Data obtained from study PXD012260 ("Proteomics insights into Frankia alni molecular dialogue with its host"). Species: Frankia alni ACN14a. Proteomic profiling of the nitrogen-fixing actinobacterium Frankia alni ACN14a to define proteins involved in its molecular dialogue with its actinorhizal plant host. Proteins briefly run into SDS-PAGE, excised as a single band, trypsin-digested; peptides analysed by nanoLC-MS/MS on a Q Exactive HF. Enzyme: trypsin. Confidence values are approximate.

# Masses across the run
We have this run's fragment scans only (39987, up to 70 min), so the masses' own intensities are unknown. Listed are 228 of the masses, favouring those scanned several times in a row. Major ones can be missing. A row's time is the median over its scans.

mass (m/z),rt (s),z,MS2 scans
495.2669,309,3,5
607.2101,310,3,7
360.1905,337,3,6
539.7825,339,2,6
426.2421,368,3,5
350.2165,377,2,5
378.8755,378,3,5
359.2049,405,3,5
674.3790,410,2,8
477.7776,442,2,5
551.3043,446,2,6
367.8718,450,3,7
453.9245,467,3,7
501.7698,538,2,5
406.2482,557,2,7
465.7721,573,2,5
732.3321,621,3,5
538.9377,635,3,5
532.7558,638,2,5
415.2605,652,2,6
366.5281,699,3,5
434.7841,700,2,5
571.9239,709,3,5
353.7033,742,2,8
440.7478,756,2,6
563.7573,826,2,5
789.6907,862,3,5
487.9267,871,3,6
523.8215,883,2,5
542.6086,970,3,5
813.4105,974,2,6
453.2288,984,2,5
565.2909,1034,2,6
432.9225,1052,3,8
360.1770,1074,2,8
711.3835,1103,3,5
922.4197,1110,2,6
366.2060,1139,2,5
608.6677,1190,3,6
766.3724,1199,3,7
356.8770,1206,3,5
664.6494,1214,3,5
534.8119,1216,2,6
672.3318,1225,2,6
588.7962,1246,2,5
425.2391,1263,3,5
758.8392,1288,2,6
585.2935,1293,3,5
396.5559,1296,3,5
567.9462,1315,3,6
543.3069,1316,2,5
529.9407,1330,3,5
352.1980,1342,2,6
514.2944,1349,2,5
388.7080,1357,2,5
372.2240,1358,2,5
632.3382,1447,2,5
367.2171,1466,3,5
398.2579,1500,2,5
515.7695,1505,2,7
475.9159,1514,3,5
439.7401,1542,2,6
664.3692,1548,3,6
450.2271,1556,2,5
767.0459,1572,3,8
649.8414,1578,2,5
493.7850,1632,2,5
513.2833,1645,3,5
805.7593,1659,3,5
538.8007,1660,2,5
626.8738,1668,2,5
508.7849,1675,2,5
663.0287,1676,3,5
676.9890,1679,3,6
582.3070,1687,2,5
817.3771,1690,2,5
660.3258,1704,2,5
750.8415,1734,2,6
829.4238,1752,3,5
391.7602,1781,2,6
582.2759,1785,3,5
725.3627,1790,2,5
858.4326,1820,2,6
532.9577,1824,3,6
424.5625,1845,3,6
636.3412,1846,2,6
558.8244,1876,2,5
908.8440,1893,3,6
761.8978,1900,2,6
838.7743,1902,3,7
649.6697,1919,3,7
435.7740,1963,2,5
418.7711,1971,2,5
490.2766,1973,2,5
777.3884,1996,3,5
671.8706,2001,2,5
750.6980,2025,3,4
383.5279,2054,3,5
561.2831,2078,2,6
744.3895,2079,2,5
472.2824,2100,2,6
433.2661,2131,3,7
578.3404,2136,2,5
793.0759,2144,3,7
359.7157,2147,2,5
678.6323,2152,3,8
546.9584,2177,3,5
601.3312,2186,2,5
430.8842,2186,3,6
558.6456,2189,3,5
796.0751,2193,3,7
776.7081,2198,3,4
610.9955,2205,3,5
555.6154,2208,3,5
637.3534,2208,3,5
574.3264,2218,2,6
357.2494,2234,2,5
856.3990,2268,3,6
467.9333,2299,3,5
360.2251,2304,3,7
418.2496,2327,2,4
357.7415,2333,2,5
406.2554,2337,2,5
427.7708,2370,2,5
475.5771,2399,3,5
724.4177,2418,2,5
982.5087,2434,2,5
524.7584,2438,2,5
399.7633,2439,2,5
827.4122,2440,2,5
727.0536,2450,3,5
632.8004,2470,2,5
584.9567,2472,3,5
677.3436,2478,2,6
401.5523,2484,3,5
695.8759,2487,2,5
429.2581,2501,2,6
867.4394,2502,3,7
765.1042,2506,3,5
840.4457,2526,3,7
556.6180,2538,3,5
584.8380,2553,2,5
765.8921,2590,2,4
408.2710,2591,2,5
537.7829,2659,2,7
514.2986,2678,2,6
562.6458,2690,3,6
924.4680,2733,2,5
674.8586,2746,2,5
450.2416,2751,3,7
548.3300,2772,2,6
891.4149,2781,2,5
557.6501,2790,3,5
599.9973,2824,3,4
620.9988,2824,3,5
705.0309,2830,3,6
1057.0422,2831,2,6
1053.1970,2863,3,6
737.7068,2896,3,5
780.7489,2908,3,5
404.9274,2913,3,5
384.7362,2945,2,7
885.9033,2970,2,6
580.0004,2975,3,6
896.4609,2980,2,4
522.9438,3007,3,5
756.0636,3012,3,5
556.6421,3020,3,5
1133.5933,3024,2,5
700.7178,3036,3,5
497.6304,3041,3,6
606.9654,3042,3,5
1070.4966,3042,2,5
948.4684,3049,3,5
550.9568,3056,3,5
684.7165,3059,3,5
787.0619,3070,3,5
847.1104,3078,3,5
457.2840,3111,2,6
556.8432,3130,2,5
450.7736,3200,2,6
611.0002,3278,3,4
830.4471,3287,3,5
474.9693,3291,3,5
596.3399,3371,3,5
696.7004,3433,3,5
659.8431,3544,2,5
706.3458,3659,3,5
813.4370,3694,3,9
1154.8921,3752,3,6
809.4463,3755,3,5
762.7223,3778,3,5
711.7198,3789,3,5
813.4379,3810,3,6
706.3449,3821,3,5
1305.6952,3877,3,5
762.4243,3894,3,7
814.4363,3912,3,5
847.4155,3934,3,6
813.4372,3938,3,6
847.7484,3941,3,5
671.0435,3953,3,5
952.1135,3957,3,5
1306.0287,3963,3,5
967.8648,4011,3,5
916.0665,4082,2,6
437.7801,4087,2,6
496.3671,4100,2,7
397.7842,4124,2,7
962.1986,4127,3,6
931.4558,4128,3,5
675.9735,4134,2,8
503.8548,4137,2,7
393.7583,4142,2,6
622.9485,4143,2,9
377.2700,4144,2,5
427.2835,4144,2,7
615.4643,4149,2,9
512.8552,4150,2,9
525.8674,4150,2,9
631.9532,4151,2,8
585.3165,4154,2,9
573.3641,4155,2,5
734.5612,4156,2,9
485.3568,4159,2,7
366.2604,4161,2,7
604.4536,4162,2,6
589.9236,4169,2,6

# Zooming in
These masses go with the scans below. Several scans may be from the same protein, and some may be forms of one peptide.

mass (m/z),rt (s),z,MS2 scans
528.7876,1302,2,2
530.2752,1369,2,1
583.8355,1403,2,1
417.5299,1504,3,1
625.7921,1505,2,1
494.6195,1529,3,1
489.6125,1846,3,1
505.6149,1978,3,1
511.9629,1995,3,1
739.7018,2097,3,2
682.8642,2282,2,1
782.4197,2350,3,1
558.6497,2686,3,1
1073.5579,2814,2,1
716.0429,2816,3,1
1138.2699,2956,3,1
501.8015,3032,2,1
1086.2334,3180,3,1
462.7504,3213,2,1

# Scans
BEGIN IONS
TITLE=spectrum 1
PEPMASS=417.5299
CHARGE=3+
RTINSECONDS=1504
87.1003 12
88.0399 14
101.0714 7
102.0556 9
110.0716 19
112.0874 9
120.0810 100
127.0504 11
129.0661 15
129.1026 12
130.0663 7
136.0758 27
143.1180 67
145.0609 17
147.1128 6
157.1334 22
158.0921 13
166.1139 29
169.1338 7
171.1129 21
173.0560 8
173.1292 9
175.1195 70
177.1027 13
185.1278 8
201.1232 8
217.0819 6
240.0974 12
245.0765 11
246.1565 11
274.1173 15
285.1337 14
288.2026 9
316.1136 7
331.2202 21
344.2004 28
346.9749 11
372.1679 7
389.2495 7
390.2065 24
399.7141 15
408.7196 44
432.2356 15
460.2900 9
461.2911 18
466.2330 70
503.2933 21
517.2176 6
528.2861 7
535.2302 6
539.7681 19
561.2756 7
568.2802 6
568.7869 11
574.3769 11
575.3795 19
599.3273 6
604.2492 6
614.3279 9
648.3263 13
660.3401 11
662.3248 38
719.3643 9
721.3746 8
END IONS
Putative IDs:
  DGFDEAAVDRR [confident]
From: Oxidoreductase (FRAAL1259, Q0RRA0)
Annotation:
88.0399  a1+
102.0556  imm. E
112.0874  imm. R-NH3
120.0810  imm. F
143.1180  internal-AV-CO
145.0609  a2+
158.0921  y1-NH3+
166.1139  y2++
171.1129  internal-AV
173.0560  b2+
175.1195  y1+
217.0819  internal-DE-CO
245.0765  internal-DE
316.1136  internal-DEA
331.2202  y2+
344.2004  y6++
399.7141  y7-H2O++
408.7196  y7++
466.2330  y8++
528.2861  y4-NH3+
539.7681  y9++
568.2802  y10++
599.3273  y5-NH3+

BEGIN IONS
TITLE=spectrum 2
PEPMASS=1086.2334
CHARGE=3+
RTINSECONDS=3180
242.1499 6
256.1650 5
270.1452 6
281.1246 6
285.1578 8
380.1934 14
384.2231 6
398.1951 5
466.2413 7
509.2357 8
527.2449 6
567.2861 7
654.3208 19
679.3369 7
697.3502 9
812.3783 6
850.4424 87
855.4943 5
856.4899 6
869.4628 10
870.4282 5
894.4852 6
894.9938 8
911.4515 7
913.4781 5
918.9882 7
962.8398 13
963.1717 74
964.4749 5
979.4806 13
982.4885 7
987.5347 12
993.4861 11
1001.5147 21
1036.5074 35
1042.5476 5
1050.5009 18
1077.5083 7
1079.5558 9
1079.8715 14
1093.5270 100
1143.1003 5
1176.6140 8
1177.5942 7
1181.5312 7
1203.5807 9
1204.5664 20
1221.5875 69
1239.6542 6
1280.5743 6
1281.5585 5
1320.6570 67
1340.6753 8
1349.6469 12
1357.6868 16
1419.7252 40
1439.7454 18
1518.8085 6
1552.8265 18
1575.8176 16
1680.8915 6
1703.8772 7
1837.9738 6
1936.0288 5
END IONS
Putative IDs:
  GGPSVEGIDVAKETVIQGVVVQGGEPVSTGYAR via the M+1 peak [confident]
From: DUF1416 domain-containing protein (FRAAL0944, Q0RS55)
Annotation:
242.1499  internal-IQ
256.1650  internal-GVV
281.1246  b4-H2O+
285.1578  internal-QGV
380.1934  b5-H2O+
384.2231  internal-QGVV
466.2413  y4+
509.2357  b6-H2O+
527.2449  b6+
567.2861  y5+
654.3208  y6+
679.3369  b8-H2O+
697.3502  b8+
812.3783  b9+
850.4424  y8+
869.4628  b18++
911.4515  b10+
918.9882  b19++
964.4749  b11-H2O+
979.4806  y9+
982.4885  b11+
1036.5074  y10+
1093.5270  y11+
1203.5807  y12-H2O+
1204.5664  y12-NH3+
1221.5875  y12+
1320.6570  y13+
1340.6753  b14+
1419.7252  y14+
1439.7454  b15+
1518.8085  y15+
1552.8265  b16+
1575.8176  y16+
1680.8915  b17+
1703.8772  y17+
1936.0288  b20+

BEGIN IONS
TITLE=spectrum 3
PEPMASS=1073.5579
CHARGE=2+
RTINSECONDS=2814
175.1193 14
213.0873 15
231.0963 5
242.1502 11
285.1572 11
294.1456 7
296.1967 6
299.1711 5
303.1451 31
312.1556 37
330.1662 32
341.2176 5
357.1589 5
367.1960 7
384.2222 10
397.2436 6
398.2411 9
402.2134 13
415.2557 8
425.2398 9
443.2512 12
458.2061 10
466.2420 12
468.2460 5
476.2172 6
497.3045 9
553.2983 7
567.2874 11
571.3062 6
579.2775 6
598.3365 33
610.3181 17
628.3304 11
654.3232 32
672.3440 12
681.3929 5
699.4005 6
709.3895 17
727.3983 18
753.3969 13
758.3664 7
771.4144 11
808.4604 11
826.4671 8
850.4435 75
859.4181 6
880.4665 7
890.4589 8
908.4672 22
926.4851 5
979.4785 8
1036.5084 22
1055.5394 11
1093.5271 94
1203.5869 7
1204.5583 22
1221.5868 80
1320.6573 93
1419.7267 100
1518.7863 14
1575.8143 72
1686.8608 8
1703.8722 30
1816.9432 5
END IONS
Putative IDs:
  ETVIQGVVVQGGEPVSTGYAR [confident]
From: DUF1416 domain-containing protein (FRAAL0944, Q0RS55)
Annotation:
175.1193  y1+
213.0873  b2-H2O+
231.0963  b2+
242.1502  internal-IQ
285.1572  internal-QGV
299.1711  internal-IQG
312.1556  b3-H2O+
330.1662  b3+
341.2176  internal-VIQ
384.2222  internal-QGVV
398.2411  internal-VIQG
415.2557  a4+
425.2398  b4-H2O+
443.2512  b4+
466.2420  y4+
553.2983  b5-H2O+
567.2874  y5+
571.3062  b5+
610.3181  b6-H2O+
628.3304  b6+
654.3232  y6+
699.4005  a7+
709.3895  b7-H2O+
727.3983  b7+
753.3969  y7+
808.4604  b8-H2O+
826.4671  b8+
850.4435  y8+
979.4785  y9+
1036.5084  y10+
1093.5271  y11+
1203.5869  y12-H2O+
1204.5583  y12-NH3+
1221.5868  y12+
1320.6573  y13+
1419.7267  y14+
1518.7863  y15+
1575.8143  y16+
1686.8608  y17-NH3+
1703.8722  y17+
1816.9432  y18+

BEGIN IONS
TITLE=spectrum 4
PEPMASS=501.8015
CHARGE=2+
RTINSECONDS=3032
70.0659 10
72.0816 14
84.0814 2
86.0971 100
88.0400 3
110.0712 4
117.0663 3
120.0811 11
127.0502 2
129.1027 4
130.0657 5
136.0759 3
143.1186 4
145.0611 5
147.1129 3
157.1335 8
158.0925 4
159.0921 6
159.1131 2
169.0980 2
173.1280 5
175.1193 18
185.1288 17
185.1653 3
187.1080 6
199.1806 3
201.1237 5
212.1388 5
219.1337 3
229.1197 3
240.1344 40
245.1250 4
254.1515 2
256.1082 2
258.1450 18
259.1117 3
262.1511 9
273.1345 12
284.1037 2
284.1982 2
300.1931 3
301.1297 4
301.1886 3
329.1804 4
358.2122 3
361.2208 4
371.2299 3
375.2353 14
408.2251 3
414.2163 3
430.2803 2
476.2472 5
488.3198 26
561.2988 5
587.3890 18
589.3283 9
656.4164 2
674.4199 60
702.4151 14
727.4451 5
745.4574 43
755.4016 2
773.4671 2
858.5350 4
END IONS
Putative IDs:
  GSLASVLLSR [confident]
From: ABC transporter ATP-binding protein (FRAAL4220, Q0RI10)
Annotation:
72.0816  imm. V
86.0971  imm. L/I
117.0663  a2+
127.0502  b2-H2O+
145.0611  b2+
157.1335  internal-LA-CO
158.0925  y1-NH3+
159.1131  internal-SV-CO
169.0980  internal-SV-H2O
173.1280  internal-SL-CO
175.1193  y1+
185.1288  internal-LA
187.1080  internal-SV
201.1237  internal-SL
240.1344  b3-H2O+
245.1250  y2-NH3+
258.1450  b3+
262.1511  y2+
300.1931  internal-SVL
301.1886  a4+
329.1804  b4+
358.2122  y3-NH3+
371.2299  internal-LASV
375.2353  y3+
488.3198  y4+
587.3890  y5+
674.4199  y6+
727.4451  y7-H2O+
745.4574  y7+
858.5350  y8+

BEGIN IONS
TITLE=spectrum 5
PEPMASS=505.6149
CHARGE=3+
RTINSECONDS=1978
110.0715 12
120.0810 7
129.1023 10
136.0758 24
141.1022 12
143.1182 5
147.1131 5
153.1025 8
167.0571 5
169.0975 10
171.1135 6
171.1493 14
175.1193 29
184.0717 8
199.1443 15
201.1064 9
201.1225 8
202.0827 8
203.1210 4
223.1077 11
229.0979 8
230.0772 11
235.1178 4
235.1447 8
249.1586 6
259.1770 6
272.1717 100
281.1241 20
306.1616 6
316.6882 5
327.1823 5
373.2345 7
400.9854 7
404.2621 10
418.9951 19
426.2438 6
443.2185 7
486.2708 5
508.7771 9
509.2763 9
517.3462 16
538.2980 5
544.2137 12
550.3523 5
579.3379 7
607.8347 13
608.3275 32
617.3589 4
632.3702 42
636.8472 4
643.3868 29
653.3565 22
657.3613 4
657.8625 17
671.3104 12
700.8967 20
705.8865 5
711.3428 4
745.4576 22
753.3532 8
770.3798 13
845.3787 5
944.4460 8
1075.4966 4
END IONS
Putative IDs:
  NDADRVVIDLTRK [confident]
From: HTH cro/C1-type domain-containing protein (FRAAL5443, Q0REN2)
Annotation:
129.1023  y1-H2O+
147.1131  y1+
202.0827  a2+
230.0772  b2+
259.1770  y4++
316.6882  y5++
373.2345  y6++
404.2621  y3+
486.2708  internal-DLTR
517.3462  y4+
550.3523  y9++
632.3702  y5+
643.3868  y11++
671.3104  b6+
700.8967  y12++
745.4576  y6+
753.3532  b7-NH3+
770.3798  b7+

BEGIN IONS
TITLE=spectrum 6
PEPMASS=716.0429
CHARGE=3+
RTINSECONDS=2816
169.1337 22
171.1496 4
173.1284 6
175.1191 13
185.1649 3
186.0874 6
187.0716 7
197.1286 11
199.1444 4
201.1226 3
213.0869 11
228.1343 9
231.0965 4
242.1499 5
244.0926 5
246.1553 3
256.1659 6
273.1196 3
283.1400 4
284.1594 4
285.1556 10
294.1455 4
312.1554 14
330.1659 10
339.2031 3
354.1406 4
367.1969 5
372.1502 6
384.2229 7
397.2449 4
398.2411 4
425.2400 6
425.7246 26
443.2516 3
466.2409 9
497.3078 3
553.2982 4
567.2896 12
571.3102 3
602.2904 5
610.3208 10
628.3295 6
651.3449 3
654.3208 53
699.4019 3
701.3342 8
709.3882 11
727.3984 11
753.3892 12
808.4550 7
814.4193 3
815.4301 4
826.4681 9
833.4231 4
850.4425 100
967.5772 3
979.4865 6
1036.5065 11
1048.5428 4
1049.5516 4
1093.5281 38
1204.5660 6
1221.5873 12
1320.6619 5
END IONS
Same neutral mass as scan 3, at another charge and at about the same time. Shared peaks include scan 3's y6+, y7+, y8+, y9+, y10+, y11+, y12+ and y13+.
Putative IDs:
  ETVIQGVVVQGGEPVSTGYAR [confident]
From: DUF1416 domain-containing protein (FRAAL0944, Q0RS55)
Annotation:
169.1337  internal-PV-CO
171.1496  internal-VV-CO
173.1284  internal-TV-CO
175.1191  y1+
186.0874  internal-QG
187.0716  internal-GE
197.1286  internal-PV
199.1444  internal-VV
201.1226  internal-TV
213.0869  b2-H2O+
231.0965  b2+
242.1499  internal-IQ
244.0926  internal-GGE
246.1553  y2+
256.1659  internal-GVV
284.1594  internal-PVS
285.1556  internal-QGV
312.1554  b3-H2O+
330.1659  b3+
372.1502  internal-QGGE
384.2229  internal-QGVV
398.2411  internal-VIQG
425.2400  b4-H2O+
425.7246  y8++
443.2516  b4+
466.2409  y4+
553.2982  b5-H2O+
567.2896  y5+
571.3102  b5+
602.2904  y12-H2O++
610.3208  b6-H2O+
628.3295  b6+
654.3208  y6+
699.4019  a7+
709.3882  b7-H2O+
727.3984  b7+
753.3892  y7+
808.4550  b8-H2O+
826.4681  b8+
833.4231  y8-NH3+
850.4425  y8+
979.4865  y9+
1036.5065  y10+
1093.5281  y11+
1204.5660  y12-NH3+
1221.5873  y12+
1320.6619  y13+
Probable co-eluting peptide: AVGLHGVAVDEPGQLGPAWDR/3 at m/z 715.37, with b3+ 228.1343, y6+ 701.3342, y7+ 814.4193, b11+ 1048.5428

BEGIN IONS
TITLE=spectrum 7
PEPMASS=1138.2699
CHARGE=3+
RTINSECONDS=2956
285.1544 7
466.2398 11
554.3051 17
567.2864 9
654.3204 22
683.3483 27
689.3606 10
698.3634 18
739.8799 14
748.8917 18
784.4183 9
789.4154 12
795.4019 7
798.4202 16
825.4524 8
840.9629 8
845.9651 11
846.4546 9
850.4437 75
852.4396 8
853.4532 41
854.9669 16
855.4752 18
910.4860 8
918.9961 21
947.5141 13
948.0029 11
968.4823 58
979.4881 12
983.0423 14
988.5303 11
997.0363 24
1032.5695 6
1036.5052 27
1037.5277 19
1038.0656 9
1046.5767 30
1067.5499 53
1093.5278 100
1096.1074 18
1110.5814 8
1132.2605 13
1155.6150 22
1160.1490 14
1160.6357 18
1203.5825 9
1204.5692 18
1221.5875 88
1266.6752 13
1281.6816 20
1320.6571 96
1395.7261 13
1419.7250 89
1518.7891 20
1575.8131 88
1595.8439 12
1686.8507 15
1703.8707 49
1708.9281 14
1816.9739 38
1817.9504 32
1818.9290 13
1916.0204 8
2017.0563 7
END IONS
Putative IDs:
  RGGPSVEGIDVAKETVIQGVVVQGGEPVSTGYAR via the M+1 peak [confident]
From: DUF1416 domain-containing protein (FRAAL0944, Q0RS55)
Annotation:
285.1544  internal-QGV
466.2398  y4+
554.3051  b6+
567.2864  y5+
654.3204  y6+
683.3483  b7+
689.3606  b14-H2O++
698.3634  b14++
739.8799  b15-H2O++
748.8917  b15++
789.4154  b16-H2O++
798.4202  b16++
845.9651  b17-H2O++
846.4546  b17-NH3++
850.4437  y8+
852.4396  y17++
853.4532  b9+
854.9669  b17++
855.4752  b17++ isotope
910.4860  b18-NH3++
918.9961  b18++
947.5141  b19++
968.4823  b10+
979.4881  y9+
988.5303  b20-NH3++
997.0363  b20++
1036.5052  y10+
1038.0656  b21-NH3++
1046.5767  b21++
1067.5499  b11+
1093.5278  y11+
1096.1074  b22++
1132.2605  precursor-NH3+++
1160.1490  b23++
1203.5825  y12-H2O+
1204.5692  y12-NH3+
1221.5875  y12+
1266.6752  b13+
1281.6816  b26++
1320.6571  y13+
1395.7261  b14+
1419.7250  y14+
1518.7891  y15+
1575.8131  y16+
1595.8439  b16+
1686.8507  y17-NH3+
1703.8707  y17+
1708.9281  b17+
1816.9739  y18+
1916.0204  y19+
2017.0563  y20+

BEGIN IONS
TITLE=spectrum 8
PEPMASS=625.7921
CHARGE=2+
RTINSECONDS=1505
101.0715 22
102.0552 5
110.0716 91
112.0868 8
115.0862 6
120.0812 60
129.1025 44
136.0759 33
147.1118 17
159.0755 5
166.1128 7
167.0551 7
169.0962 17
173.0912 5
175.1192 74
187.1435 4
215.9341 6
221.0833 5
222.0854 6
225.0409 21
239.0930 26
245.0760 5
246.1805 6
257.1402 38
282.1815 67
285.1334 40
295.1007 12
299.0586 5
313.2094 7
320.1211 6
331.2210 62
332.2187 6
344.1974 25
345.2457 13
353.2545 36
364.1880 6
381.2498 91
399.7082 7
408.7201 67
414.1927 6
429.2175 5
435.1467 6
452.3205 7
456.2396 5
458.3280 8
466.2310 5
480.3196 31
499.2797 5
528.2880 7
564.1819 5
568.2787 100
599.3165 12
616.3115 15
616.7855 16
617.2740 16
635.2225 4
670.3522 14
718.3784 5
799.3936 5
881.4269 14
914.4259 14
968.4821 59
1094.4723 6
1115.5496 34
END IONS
The same neutral mass as scan 1, in a different charge state and at about the same time. Recurring here: that scan's y1+, y2+, y6++, y7++, y8++ and y10++.
Putative IDs:
  DGFDEAAVDRR [confident]
From: Oxidoreductase (FRAAL1259, Q0RRA0)
Annotation:
102.0552  imm. E
112.0868  imm. R-NH3
120.0812  imm. F
175.1192  y1+
313.2094  y2-H2O+
320.1211  b3+
331.2210  y2+
344.1974  y6++
399.7082  y7-H2O++
408.7201  y7++
429.2175  y3-NH3+
435.1467  b4+
466.2310  y8++
528.2880  y4-NH3+
568.2787  y10++
599.3165  y5-NH3+
616.7855  precursor-H2O++
617.2740  precursor-NH3++
635.2225  b6+
670.3522  y6-NH3+
799.3936  y7-NH3+
914.4259  y8-NH3+

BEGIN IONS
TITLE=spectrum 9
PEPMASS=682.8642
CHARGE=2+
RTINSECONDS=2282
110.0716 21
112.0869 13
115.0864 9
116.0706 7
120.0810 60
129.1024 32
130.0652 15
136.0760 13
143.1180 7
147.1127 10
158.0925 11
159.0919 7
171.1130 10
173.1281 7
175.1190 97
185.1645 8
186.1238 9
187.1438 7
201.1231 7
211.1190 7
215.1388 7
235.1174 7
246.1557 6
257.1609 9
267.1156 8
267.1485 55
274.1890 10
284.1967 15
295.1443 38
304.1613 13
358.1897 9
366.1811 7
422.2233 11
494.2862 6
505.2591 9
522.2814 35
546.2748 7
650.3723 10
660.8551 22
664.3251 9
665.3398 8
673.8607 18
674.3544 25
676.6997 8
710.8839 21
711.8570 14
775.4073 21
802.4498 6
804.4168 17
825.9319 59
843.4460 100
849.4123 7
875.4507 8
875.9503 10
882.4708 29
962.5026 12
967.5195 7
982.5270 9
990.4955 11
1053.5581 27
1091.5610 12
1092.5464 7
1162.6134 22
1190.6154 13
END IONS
Putative IDs:
  FFARPGQWTVR [confident]
From: DUF1416 domain-containing protein (FRAAL0944, Q0RS55)
Annotation:
112.0869  imm. R-NH3
120.0810  imm. F
158.0925  y1-NH3+
159.0919  imm. W
173.1281  internal-TV-CO
175.1190  y1+
201.1231  internal-TV
257.1609  y2-NH3+
267.1485  a2+
274.1890  y2+
295.1443  b2+
366.1811  b3+
422.2233  y7++
494.2862  a4+
505.2591  b4-NH3+
522.2814  b4+
546.2748  b9++
673.8607  precursor-H2O++
674.3544  precursor-NH3++
804.4168  b7+
843.4460  y7+
962.5026  a8+
982.5270  y8-NH3+
990.4955  b8+
1053.5581  y9-NH3+
1162.6134  a10+
1190.6154  b10+

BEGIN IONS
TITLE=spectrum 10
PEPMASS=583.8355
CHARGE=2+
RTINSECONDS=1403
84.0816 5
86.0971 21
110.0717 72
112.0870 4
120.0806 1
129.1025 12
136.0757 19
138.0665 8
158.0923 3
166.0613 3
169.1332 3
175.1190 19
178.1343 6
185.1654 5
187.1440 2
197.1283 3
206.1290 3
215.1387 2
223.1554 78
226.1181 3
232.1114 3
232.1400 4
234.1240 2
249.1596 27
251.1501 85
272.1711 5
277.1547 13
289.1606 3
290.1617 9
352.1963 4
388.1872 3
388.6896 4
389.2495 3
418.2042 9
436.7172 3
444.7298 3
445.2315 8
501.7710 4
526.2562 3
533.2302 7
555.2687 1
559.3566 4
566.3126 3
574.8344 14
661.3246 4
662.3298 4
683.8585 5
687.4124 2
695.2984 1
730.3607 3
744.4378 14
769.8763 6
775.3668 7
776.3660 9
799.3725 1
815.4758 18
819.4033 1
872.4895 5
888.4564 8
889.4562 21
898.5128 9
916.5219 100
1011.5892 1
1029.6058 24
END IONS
Putative IDs:
  HLTAGQAVTLR [confident]
From: HTH cro/C1-type domain-containing protein (FRAAL5443, Q0REN2)
Annotation:
86.0971  imm. L/I
110.0717  imm. H
112.0870  imm. R-NH3
158.0923  y1-NH3+
175.1190  y1+
187.1440  internal-LT-CO
197.1283  internal-LT-H2O
215.1387  internal-LT
223.1554  a2+
251.1501  b2+
352.1963  b3+
389.2495  y3+
559.3566  y5+
574.8344  precursor-H2O++
662.3298  b7-NH3+
687.4124  y6+
744.4378  y7+
815.4758  y8+
898.5128  y9-H2O+
916.5219  y9+
1011.5892  y10-H2O+
1029.6058  y10+

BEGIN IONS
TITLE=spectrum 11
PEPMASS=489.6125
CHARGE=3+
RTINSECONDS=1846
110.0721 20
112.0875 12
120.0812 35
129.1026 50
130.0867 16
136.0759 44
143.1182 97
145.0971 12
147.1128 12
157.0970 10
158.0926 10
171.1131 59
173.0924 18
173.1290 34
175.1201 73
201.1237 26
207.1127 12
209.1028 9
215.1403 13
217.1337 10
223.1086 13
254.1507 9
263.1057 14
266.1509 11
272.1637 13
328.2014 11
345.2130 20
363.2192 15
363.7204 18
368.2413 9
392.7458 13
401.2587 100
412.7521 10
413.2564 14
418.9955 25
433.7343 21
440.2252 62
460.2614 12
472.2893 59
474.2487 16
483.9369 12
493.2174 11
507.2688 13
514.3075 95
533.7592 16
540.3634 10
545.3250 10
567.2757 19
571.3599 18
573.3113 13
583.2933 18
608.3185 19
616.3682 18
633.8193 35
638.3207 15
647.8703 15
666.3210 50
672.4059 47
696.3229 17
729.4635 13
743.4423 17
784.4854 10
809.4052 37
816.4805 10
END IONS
Putative IDs:
  APRDPEPFLLRR [fairly confident]
From: Oxidoreductase (FRAAL1259, Q0RRA0)
Annotation:
112.0875  imm. R-NH3
120.0812  imm. F
158.0926  y1-NH3+
175.1201  y1+
392.7458  y6-NH3++
401.2587  y6++
440.2252  b4+
483.9369  precursor-NH3+++
514.3075  y8++
540.3634  y4-NH3+
666.3210  b6+
784.4854  y6-NH3+

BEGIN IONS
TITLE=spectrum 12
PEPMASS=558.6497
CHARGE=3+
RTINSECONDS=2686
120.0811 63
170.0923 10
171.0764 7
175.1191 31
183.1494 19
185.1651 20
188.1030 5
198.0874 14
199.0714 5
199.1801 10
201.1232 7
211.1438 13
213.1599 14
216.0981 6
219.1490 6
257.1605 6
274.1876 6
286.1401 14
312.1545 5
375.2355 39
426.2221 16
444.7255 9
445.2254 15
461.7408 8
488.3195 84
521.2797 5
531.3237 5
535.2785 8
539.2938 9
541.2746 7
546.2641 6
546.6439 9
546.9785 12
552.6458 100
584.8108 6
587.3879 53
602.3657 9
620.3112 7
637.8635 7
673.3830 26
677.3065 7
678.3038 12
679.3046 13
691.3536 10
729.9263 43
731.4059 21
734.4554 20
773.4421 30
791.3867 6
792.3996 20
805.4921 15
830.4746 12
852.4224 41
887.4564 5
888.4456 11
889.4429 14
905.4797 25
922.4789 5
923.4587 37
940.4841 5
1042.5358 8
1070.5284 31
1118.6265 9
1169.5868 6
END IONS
Putative IDs:
  QSIARPTDAFVLTVR [confident]
From: HTH cro/C1-type domain-containing protein (FRAAL5443, Q0REN2)
Annotation:
120.0811  imm. F
175.1191  y1+
185.1651  internal-VL-CO
188.1030  a2+
198.0874  b2-H2O+
199.0714  b2-NH3+
201.1232  internal-SI
213.1599  internal-VL
216.0981  b2+
257.1605  y2-NH3+
274.1876  y2+
312.1545  b3-NH3+
375.2355  y3+
426.2221  b8-H2O++
461.7408  b9-H2O++
488.3195  y4+
535.2785  b10-H2O++
539.2938  b5-NH3+
552.6458  precursor-H2O+++
584.8108  b11-H2O++
587.3879  y5+
637.8635  y11++
673.3830  y12++
729.9263  y13++
734.4554  y6+
773.4421  y14++
805.4921  y7+
852.4224  b8-NH3+
922.4789  b9-H2O+
923.4587  b9-NH3+
940.4841  b9+
1070.5284  b10-NH3+
1118.6265  y10+
1169.5868  b11-NH3+
Probable co-eluting peptide: DGLVEASGVLR/2 at m/z 558.31, with b3+ 286.1401, y5+ 531.3237, y6+ 602.3657, y7+ 731.4059, y8+ 830.4746

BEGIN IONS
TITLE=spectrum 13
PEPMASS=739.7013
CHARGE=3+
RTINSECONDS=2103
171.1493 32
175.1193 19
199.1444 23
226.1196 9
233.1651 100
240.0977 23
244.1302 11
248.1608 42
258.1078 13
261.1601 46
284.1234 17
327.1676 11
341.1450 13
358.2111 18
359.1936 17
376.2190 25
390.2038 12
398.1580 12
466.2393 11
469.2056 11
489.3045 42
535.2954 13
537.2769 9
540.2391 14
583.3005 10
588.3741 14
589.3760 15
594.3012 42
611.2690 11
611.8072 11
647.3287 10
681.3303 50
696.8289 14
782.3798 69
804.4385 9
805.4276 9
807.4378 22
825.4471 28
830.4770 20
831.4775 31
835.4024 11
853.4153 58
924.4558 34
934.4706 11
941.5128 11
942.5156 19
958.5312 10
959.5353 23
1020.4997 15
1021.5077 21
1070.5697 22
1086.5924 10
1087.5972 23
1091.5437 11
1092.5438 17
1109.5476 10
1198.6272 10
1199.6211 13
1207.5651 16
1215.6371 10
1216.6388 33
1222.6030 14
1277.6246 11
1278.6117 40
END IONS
Putative IDs:
  VGSLPTQAAPGEGGAAATSGAYGAR [confident]
From: HTH cro/C1-type domain-containing protein (FRAAL5443, Q0REN2)
Annotation:
175.1193  y1+
226.1196  b3-H2O+
244.1302  b3+
284.1234  internal-PGE
327.1676  internal-PTQ
341.1450  internal-PGEG
466.2393  y4+
469.2056  internal-PGEGGA
537.2769  y5+
594.3012  y6+
611.2690  y14-NH3++
681.3303  y7+
696.8289  y16++
782.3798  y8+
807.4378  b9-H2O+
825.4471  b9+
835.4024  y9-H2O+
853.4153  y9+
924.4558  y10+
1091.5437  b12-NH3+
1109.5476  y13+
1222.6030  b14+
Probable co-eluting peptide: FLEQQNQVLQTK/2 at m/z 738.40, with y2+ 248.1608, b2+ 261.1601, y3+ 376.2190, b3+ 390.2038, y4+ 489.3045, y5+ 588.3741, y7+ 830.4770, y8+ 958.5312, y9+ 1086.5924, y10+ 1215.6371

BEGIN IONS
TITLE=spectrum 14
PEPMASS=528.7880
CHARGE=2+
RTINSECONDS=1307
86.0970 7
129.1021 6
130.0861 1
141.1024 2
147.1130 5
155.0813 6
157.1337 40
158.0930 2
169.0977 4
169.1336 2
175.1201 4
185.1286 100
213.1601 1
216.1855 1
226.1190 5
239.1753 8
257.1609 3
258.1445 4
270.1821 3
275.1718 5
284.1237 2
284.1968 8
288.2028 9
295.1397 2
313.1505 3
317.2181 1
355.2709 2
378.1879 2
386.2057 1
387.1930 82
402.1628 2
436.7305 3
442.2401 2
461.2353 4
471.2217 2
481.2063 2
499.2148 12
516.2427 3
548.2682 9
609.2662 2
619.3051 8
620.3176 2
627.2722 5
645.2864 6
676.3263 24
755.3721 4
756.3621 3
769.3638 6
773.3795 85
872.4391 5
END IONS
Putative IDs:
  ALVPGASGEQK [confident]
From: DUF1416 domain-containing protein (FRAAL0944, Q0RS55)
Annotation:
86.0970  imm. L/I
129.1021  y1-H2O+
130.0861  y1-NH3+
147.1130  y1+
155.0813  internal-PG
157.1337  a2+
185.1286  b2+
213.1601  internal-LV
226.1190  internal-PGA
257.1609  y2-H2O+
258.1445  y2-NH3+
275.1718  y2+
284.1968  b3+
313.1505  internal-PGAS
378.1879  y8-H2O++
386.2057  y3-H2O+
387.1930  y8++
402.1628  internal-SGEQ
436.7305  y9++
461.2353  y4+
499.2148  internal-PGASGE
548.2682  y5+
619.3051  y6+
676.3263  y7+
755.3721  y8-H2O+
773.3795  y8+

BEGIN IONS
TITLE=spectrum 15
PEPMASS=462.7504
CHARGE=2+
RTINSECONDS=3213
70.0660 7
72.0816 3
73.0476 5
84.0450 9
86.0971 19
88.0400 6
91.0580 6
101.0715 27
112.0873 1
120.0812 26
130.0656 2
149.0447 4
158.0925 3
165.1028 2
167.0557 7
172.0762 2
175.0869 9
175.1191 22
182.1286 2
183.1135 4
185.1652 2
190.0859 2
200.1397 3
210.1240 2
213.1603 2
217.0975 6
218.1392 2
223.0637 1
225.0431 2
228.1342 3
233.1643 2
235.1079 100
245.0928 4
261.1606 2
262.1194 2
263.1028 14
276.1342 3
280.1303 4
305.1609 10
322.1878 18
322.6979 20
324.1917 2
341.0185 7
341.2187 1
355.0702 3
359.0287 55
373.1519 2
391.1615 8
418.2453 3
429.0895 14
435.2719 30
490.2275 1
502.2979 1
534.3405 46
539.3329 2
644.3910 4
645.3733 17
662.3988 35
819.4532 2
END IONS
Putative IDs:
  DFQVIFR [confident]
From: HTH cro/C1-type domain-containing protein (FRAAL5443, Q0REN2)
Annotation:
72.0816  imm. V
84.0450  imm. Q-NH3
86.0971  imm. L/I
88.0400  a1+
101.0715  imm. Q
112.0873  imm. R-NH3
120.0812  imm. F
158.0925  y1-NH3+
175.1191  y1+
185.1652  internal-VI-CO
200.1397  internal-QV-CO
213.1603  internal-VI
228.1342  internal-QV
233.1643  internal-IF-CO
235.1079  a2+
245.0928  b2-H2O+
261.1606  internal-IF
263.1028  b2+
276.1342  internal-FQ
305.1609  y2-NH3+
322.1878  y2+
341.2187  internal-QVI
373.1519  b3-H2O+
391.1615  b3+
418.2453  y3-NH3+
435.2719  y3+
490.2275  b4+
534.3405  y4+
645.3733  y5-NH3+
662.3988  y5+

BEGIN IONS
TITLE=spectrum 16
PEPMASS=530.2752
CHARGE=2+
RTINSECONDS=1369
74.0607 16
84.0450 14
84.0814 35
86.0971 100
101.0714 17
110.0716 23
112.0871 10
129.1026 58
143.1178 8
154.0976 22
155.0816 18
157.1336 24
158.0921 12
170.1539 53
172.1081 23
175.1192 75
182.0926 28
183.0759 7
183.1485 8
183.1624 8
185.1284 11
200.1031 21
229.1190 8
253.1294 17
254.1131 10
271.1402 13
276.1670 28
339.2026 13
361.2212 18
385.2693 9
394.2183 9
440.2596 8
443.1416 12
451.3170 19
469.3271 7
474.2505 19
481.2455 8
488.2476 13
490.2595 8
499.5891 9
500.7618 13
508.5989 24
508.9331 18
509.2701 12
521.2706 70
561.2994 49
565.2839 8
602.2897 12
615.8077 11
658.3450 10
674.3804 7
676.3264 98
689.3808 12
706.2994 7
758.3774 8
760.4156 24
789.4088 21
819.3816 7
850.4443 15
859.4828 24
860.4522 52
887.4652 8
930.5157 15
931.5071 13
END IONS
Putative IDs:
  QAAIDAESVR [confident]
From: Oxidoreductase (FRAAL1259, Q0RRA0)
Annotation:
84.0450  imm. E-H2O
86.0971  imm. L/I
101.0714  a1+
112.0871  imm. R-NH3
157.1336  internal-AI-CO
158.0921  y1-NH3+
172.1081  a2+
175.1192  y1+
182.0926  b2-H2O+
183.0759  b2-NH3+
185.1284  internal-AI
200.1031  b2+
229.1190  internal-ID
253.1294  b3-H2O+
254.1131  b3-NH3+
271.1402  b3+
361.2212  y3+
481.2455  b5-H2O+
490.2595  y4+
521.2706  precursor-H2O++
561.2994  y5+
676.3264  y6+
789.4088  y7+
860.4522  y8+

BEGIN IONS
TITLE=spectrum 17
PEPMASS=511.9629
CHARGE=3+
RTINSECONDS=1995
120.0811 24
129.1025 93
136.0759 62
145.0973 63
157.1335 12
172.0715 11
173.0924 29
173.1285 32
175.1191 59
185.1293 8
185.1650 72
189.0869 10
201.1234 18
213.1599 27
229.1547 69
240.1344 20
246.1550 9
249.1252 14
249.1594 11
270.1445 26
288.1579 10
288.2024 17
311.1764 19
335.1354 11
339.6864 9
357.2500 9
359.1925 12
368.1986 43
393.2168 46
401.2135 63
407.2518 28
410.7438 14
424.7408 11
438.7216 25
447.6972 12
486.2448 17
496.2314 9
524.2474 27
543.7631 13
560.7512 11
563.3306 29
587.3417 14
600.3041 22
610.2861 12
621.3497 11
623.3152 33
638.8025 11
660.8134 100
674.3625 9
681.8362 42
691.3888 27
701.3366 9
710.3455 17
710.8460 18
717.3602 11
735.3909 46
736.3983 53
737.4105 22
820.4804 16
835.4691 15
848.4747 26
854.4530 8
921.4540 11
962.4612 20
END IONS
Putative IDs:
  RLHVDGGLVTEKPL [confident]
From: ABC transporter ATP-binding protein (FRAAL4220, Q0RI10)
Annotation:
229.1547  y2+
311.1764  b5++
339.6864  b6++
357.2500  y3+
359.1925  b7-H2O++
368.1986  b7++
407.2518  b3+
424.7408  b8++
587.3417  y5+
621.3497  b5+
735.3909  b7+
820.4804  a8+
848.4747  b8+
Probable co-eluting peptide: STVLVYADR/2 at m/z 512.28, with y1+ 175.1191, b2+ 189.0869, b3+ 288.1579, y4+ 524.2474, y5+ 623.3152, y6+ 736.3983, y7+ 835.4691

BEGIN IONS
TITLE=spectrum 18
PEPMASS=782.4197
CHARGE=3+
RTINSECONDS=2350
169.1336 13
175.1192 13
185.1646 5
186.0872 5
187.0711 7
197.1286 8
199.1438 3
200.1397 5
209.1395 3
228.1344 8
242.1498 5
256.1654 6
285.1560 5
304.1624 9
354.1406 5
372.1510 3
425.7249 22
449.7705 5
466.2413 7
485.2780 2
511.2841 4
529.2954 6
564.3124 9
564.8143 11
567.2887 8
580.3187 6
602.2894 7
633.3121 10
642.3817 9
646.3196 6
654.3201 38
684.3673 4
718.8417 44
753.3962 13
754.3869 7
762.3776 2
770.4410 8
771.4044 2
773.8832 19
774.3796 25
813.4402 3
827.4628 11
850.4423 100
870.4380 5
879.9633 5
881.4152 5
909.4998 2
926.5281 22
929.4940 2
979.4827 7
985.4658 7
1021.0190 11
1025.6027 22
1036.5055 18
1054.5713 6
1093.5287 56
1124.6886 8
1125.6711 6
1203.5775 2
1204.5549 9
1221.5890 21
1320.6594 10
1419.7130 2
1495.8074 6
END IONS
Relative to scan 6, this peptide measures about 199.13 Da heavier. The peaks in common include scan 6's y7+, y8+, y8++, y9+, y10+, y11+, y12+ and y13+. Shifted by that mass: that scan's b3+ to 529.2954 (b5+ here), b4+ to 642.3817 (b6+ here), b5+ to 770.4410 (b7+ here), b6+ to 827.4628 (b8+ here), b7+ to 926.5281 (b9+ here).
Putative IDs:
  AKETVIQGVVVQGGEPVSTGYAR [confident]
From: DUF1416 domain-containing protein (FRAAL0944, Q0RS55)
Annotation:
169.1336  internal-PV-CO
175.1192  y1+
186.0872  internal-QG
187.0711  internal-GE
197.1286  internal-PV
199.1438  internal-VV
200.1397  b2+
228.1344  internal-VQ
242.1498  internal-IQ
256.1654  internal-GVV
285.1560  internal-QGV
372.1510  internal-QGGE
425.7249  y8++
466.2413  y4+
511.2841  b5-H2O+
529.2954  b5+
567.2887  y5+
602.2894  y12-H2O++
642.3817  b6+
654.3201  y6+
753.3962  y7+
770.4410  b7+
827.4628  b8+
850.4423  y8+
909.4998  b9-NH3+
926.5281  b9+
979.4827  y9+
1025.6027  b10+
1036.5055  y10+
1093.5287  y11+
1203.5775  y12-H2O+
1204.5549  y12-NH3+
1221.5890  y12+
1320.6594  y13+
1419.7130  y14+
1495.8074  b15+

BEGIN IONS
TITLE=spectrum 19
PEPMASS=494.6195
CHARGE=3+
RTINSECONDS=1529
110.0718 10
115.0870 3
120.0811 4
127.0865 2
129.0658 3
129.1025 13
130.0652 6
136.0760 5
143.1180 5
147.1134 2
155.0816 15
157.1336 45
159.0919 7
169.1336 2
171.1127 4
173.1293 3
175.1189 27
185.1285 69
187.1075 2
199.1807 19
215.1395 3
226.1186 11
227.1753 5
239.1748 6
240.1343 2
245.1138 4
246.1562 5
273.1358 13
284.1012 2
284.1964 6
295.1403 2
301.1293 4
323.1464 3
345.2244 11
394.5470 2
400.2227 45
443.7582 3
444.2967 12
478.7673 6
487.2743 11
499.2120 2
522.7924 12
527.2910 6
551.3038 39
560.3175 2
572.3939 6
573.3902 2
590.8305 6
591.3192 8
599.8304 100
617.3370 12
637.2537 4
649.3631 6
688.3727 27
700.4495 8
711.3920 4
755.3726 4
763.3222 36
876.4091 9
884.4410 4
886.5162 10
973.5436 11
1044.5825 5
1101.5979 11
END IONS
Against scan 14, the neutral mass is about 425.28 Da heavier. Recurring here: that scan's b2+ and b3+. Moved by the same mass: scan 14's y1+ to 572.3939 (y5+ here), y2+ to 700.4495 (y6+ here), y4+ to 886.5162 (y8+ here), y5+ to 973.5436 (y9+ here), y6+ to 1044.5825 (y10+ here).
Putative IDs:
  ALVPGASGEQKVVAR [confident]
From: DUF1416 domain-containing protein (FRAAL0944, Q0RS55)
Annotation:
127.0865  internal-PG-CO
129.0658  internal-GA
143.1180  internal-VA-CO
155.0816  internal-PG
157.1336  a2+
171.1127  internal-VA
175.1189  y1+
185.1285  b2+
226.1186  internal-PGA
246.1562  y2+
284.1964  b3+
345.2244  y3+
400.2227  y12+++
443.7582  y8++
444.2967  y4+
478.7673  y9-NH3++
487.2743  y9++
499.2120  internal-PGASGE
522.7924  y10++
551.3038  y11++
560.3175  b12-H2O++
572.3939  y5+
590.8305  y12-H2O++
591.3192  y12-NH3++
599.8304  y12++
649.3631  y13++
700.4495  y6+
886.5162  y8+
973.5436  y9+
1044.5825  y10+
1101.5979  y11+

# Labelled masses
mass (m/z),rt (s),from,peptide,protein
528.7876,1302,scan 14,ALVPGASGEQK,DUF1416 domain-containing protein (Q0RS55)
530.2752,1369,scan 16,QAAIDAESVR,Oxidoreductase (Q0RRA0)
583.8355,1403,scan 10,HLTAGQAVTLR,HTH cro/C1-type domain-containing protein (Q0REN2)
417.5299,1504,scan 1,DGFDEAAVDRR,Oxidoreductase (Q0RRA0)
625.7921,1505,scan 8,DGFDEAAVDRR,Oxidoreductase (Q0RRA0)
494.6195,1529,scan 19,ALVPGASGEQKVVAR,DUF1416 domain-containing protein (Q0RS55)
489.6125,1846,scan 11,APRDPEPFLLRR,Oxidoreductase (Q0RRA0)
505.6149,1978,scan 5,NDADRVVIDLTRK,HTH cro/C1-type domain-containing protein (Q0REN2)
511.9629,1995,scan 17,RLHVDGGLVTEKPL,ABC transporter ATP-binding protein (Q0RI10)
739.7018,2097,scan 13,VGSLPTQAAPGEGGAAATSGAYGAR,HTH cro/C1-type domain-containing protein (Q0REN2)
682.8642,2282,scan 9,FFARPGQWTVR,DUF1416 domain-containing protein (Q0RS55)
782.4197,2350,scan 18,AKETVIQGVVVQGGEPVSTGYAR,DUF1416 domain-containing protein (Q0RS55)
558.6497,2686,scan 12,QSIARPTDAFVLTVR,HTH cro/C1-type domain-containing protein (Q0REN2)
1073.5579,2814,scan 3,ETVIQGVVVQGGEPVSTGYAR,DUF1416 domain-containing protein (Q0RS55)
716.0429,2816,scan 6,ETVIQGVVVQGGEPVSTGYAR,DUF1416 domain-containing protein (Q0RS55)
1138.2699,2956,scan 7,RGGPSVEGIDVAKETVIQGVVVQGGEPVSTGYAR via the M+1 peak,DUF1416 domain-containing protein (Q0RS55)
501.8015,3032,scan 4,GSLASVLLSR,ABC transporter ATP-binding protein (Q0RI10)
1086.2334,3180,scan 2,GGPSVEGIDVAKETVIQGVVVQGGEPVSTGYAR via the M+1 peak,DUF1416 domain-containing protein (Q0RS55)
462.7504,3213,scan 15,DFQVIFR,HTH cro/C1-type domain-containing protein (Q0REN2)

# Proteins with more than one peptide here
- Scans 1, 8, 11 and 16: 3 peptides of Oxidoreductase (FRAAL1259, Q0RRA0). These scans cover residues 63-72, 307-317 and 420-431 of its 431 residues.
- Scans 2, 3, 6, 7, 9, 14, 18 and 19: 7 peptides of DUF1416 domain-containing protein (FRAAL0944, Q0RS55). These scans cover residues 6-39 and 61-86 of its 99 residues.
- Scans 4 and 17: 2 peptides of ABC transporter ATP-binding protein (FRAAL4220, Q0RI10). These scans cover residues 168-177 and 534-547 of its 547 residues.
- Scans 5, 10, 12, 13 and 15: 5 peptides of HTH cro/C1-type domain-containing protein (FRAAL5443, Q0REN2). These scans cover residues 28-34, 120-144, 251-265 and 297-320 of its 328 residues.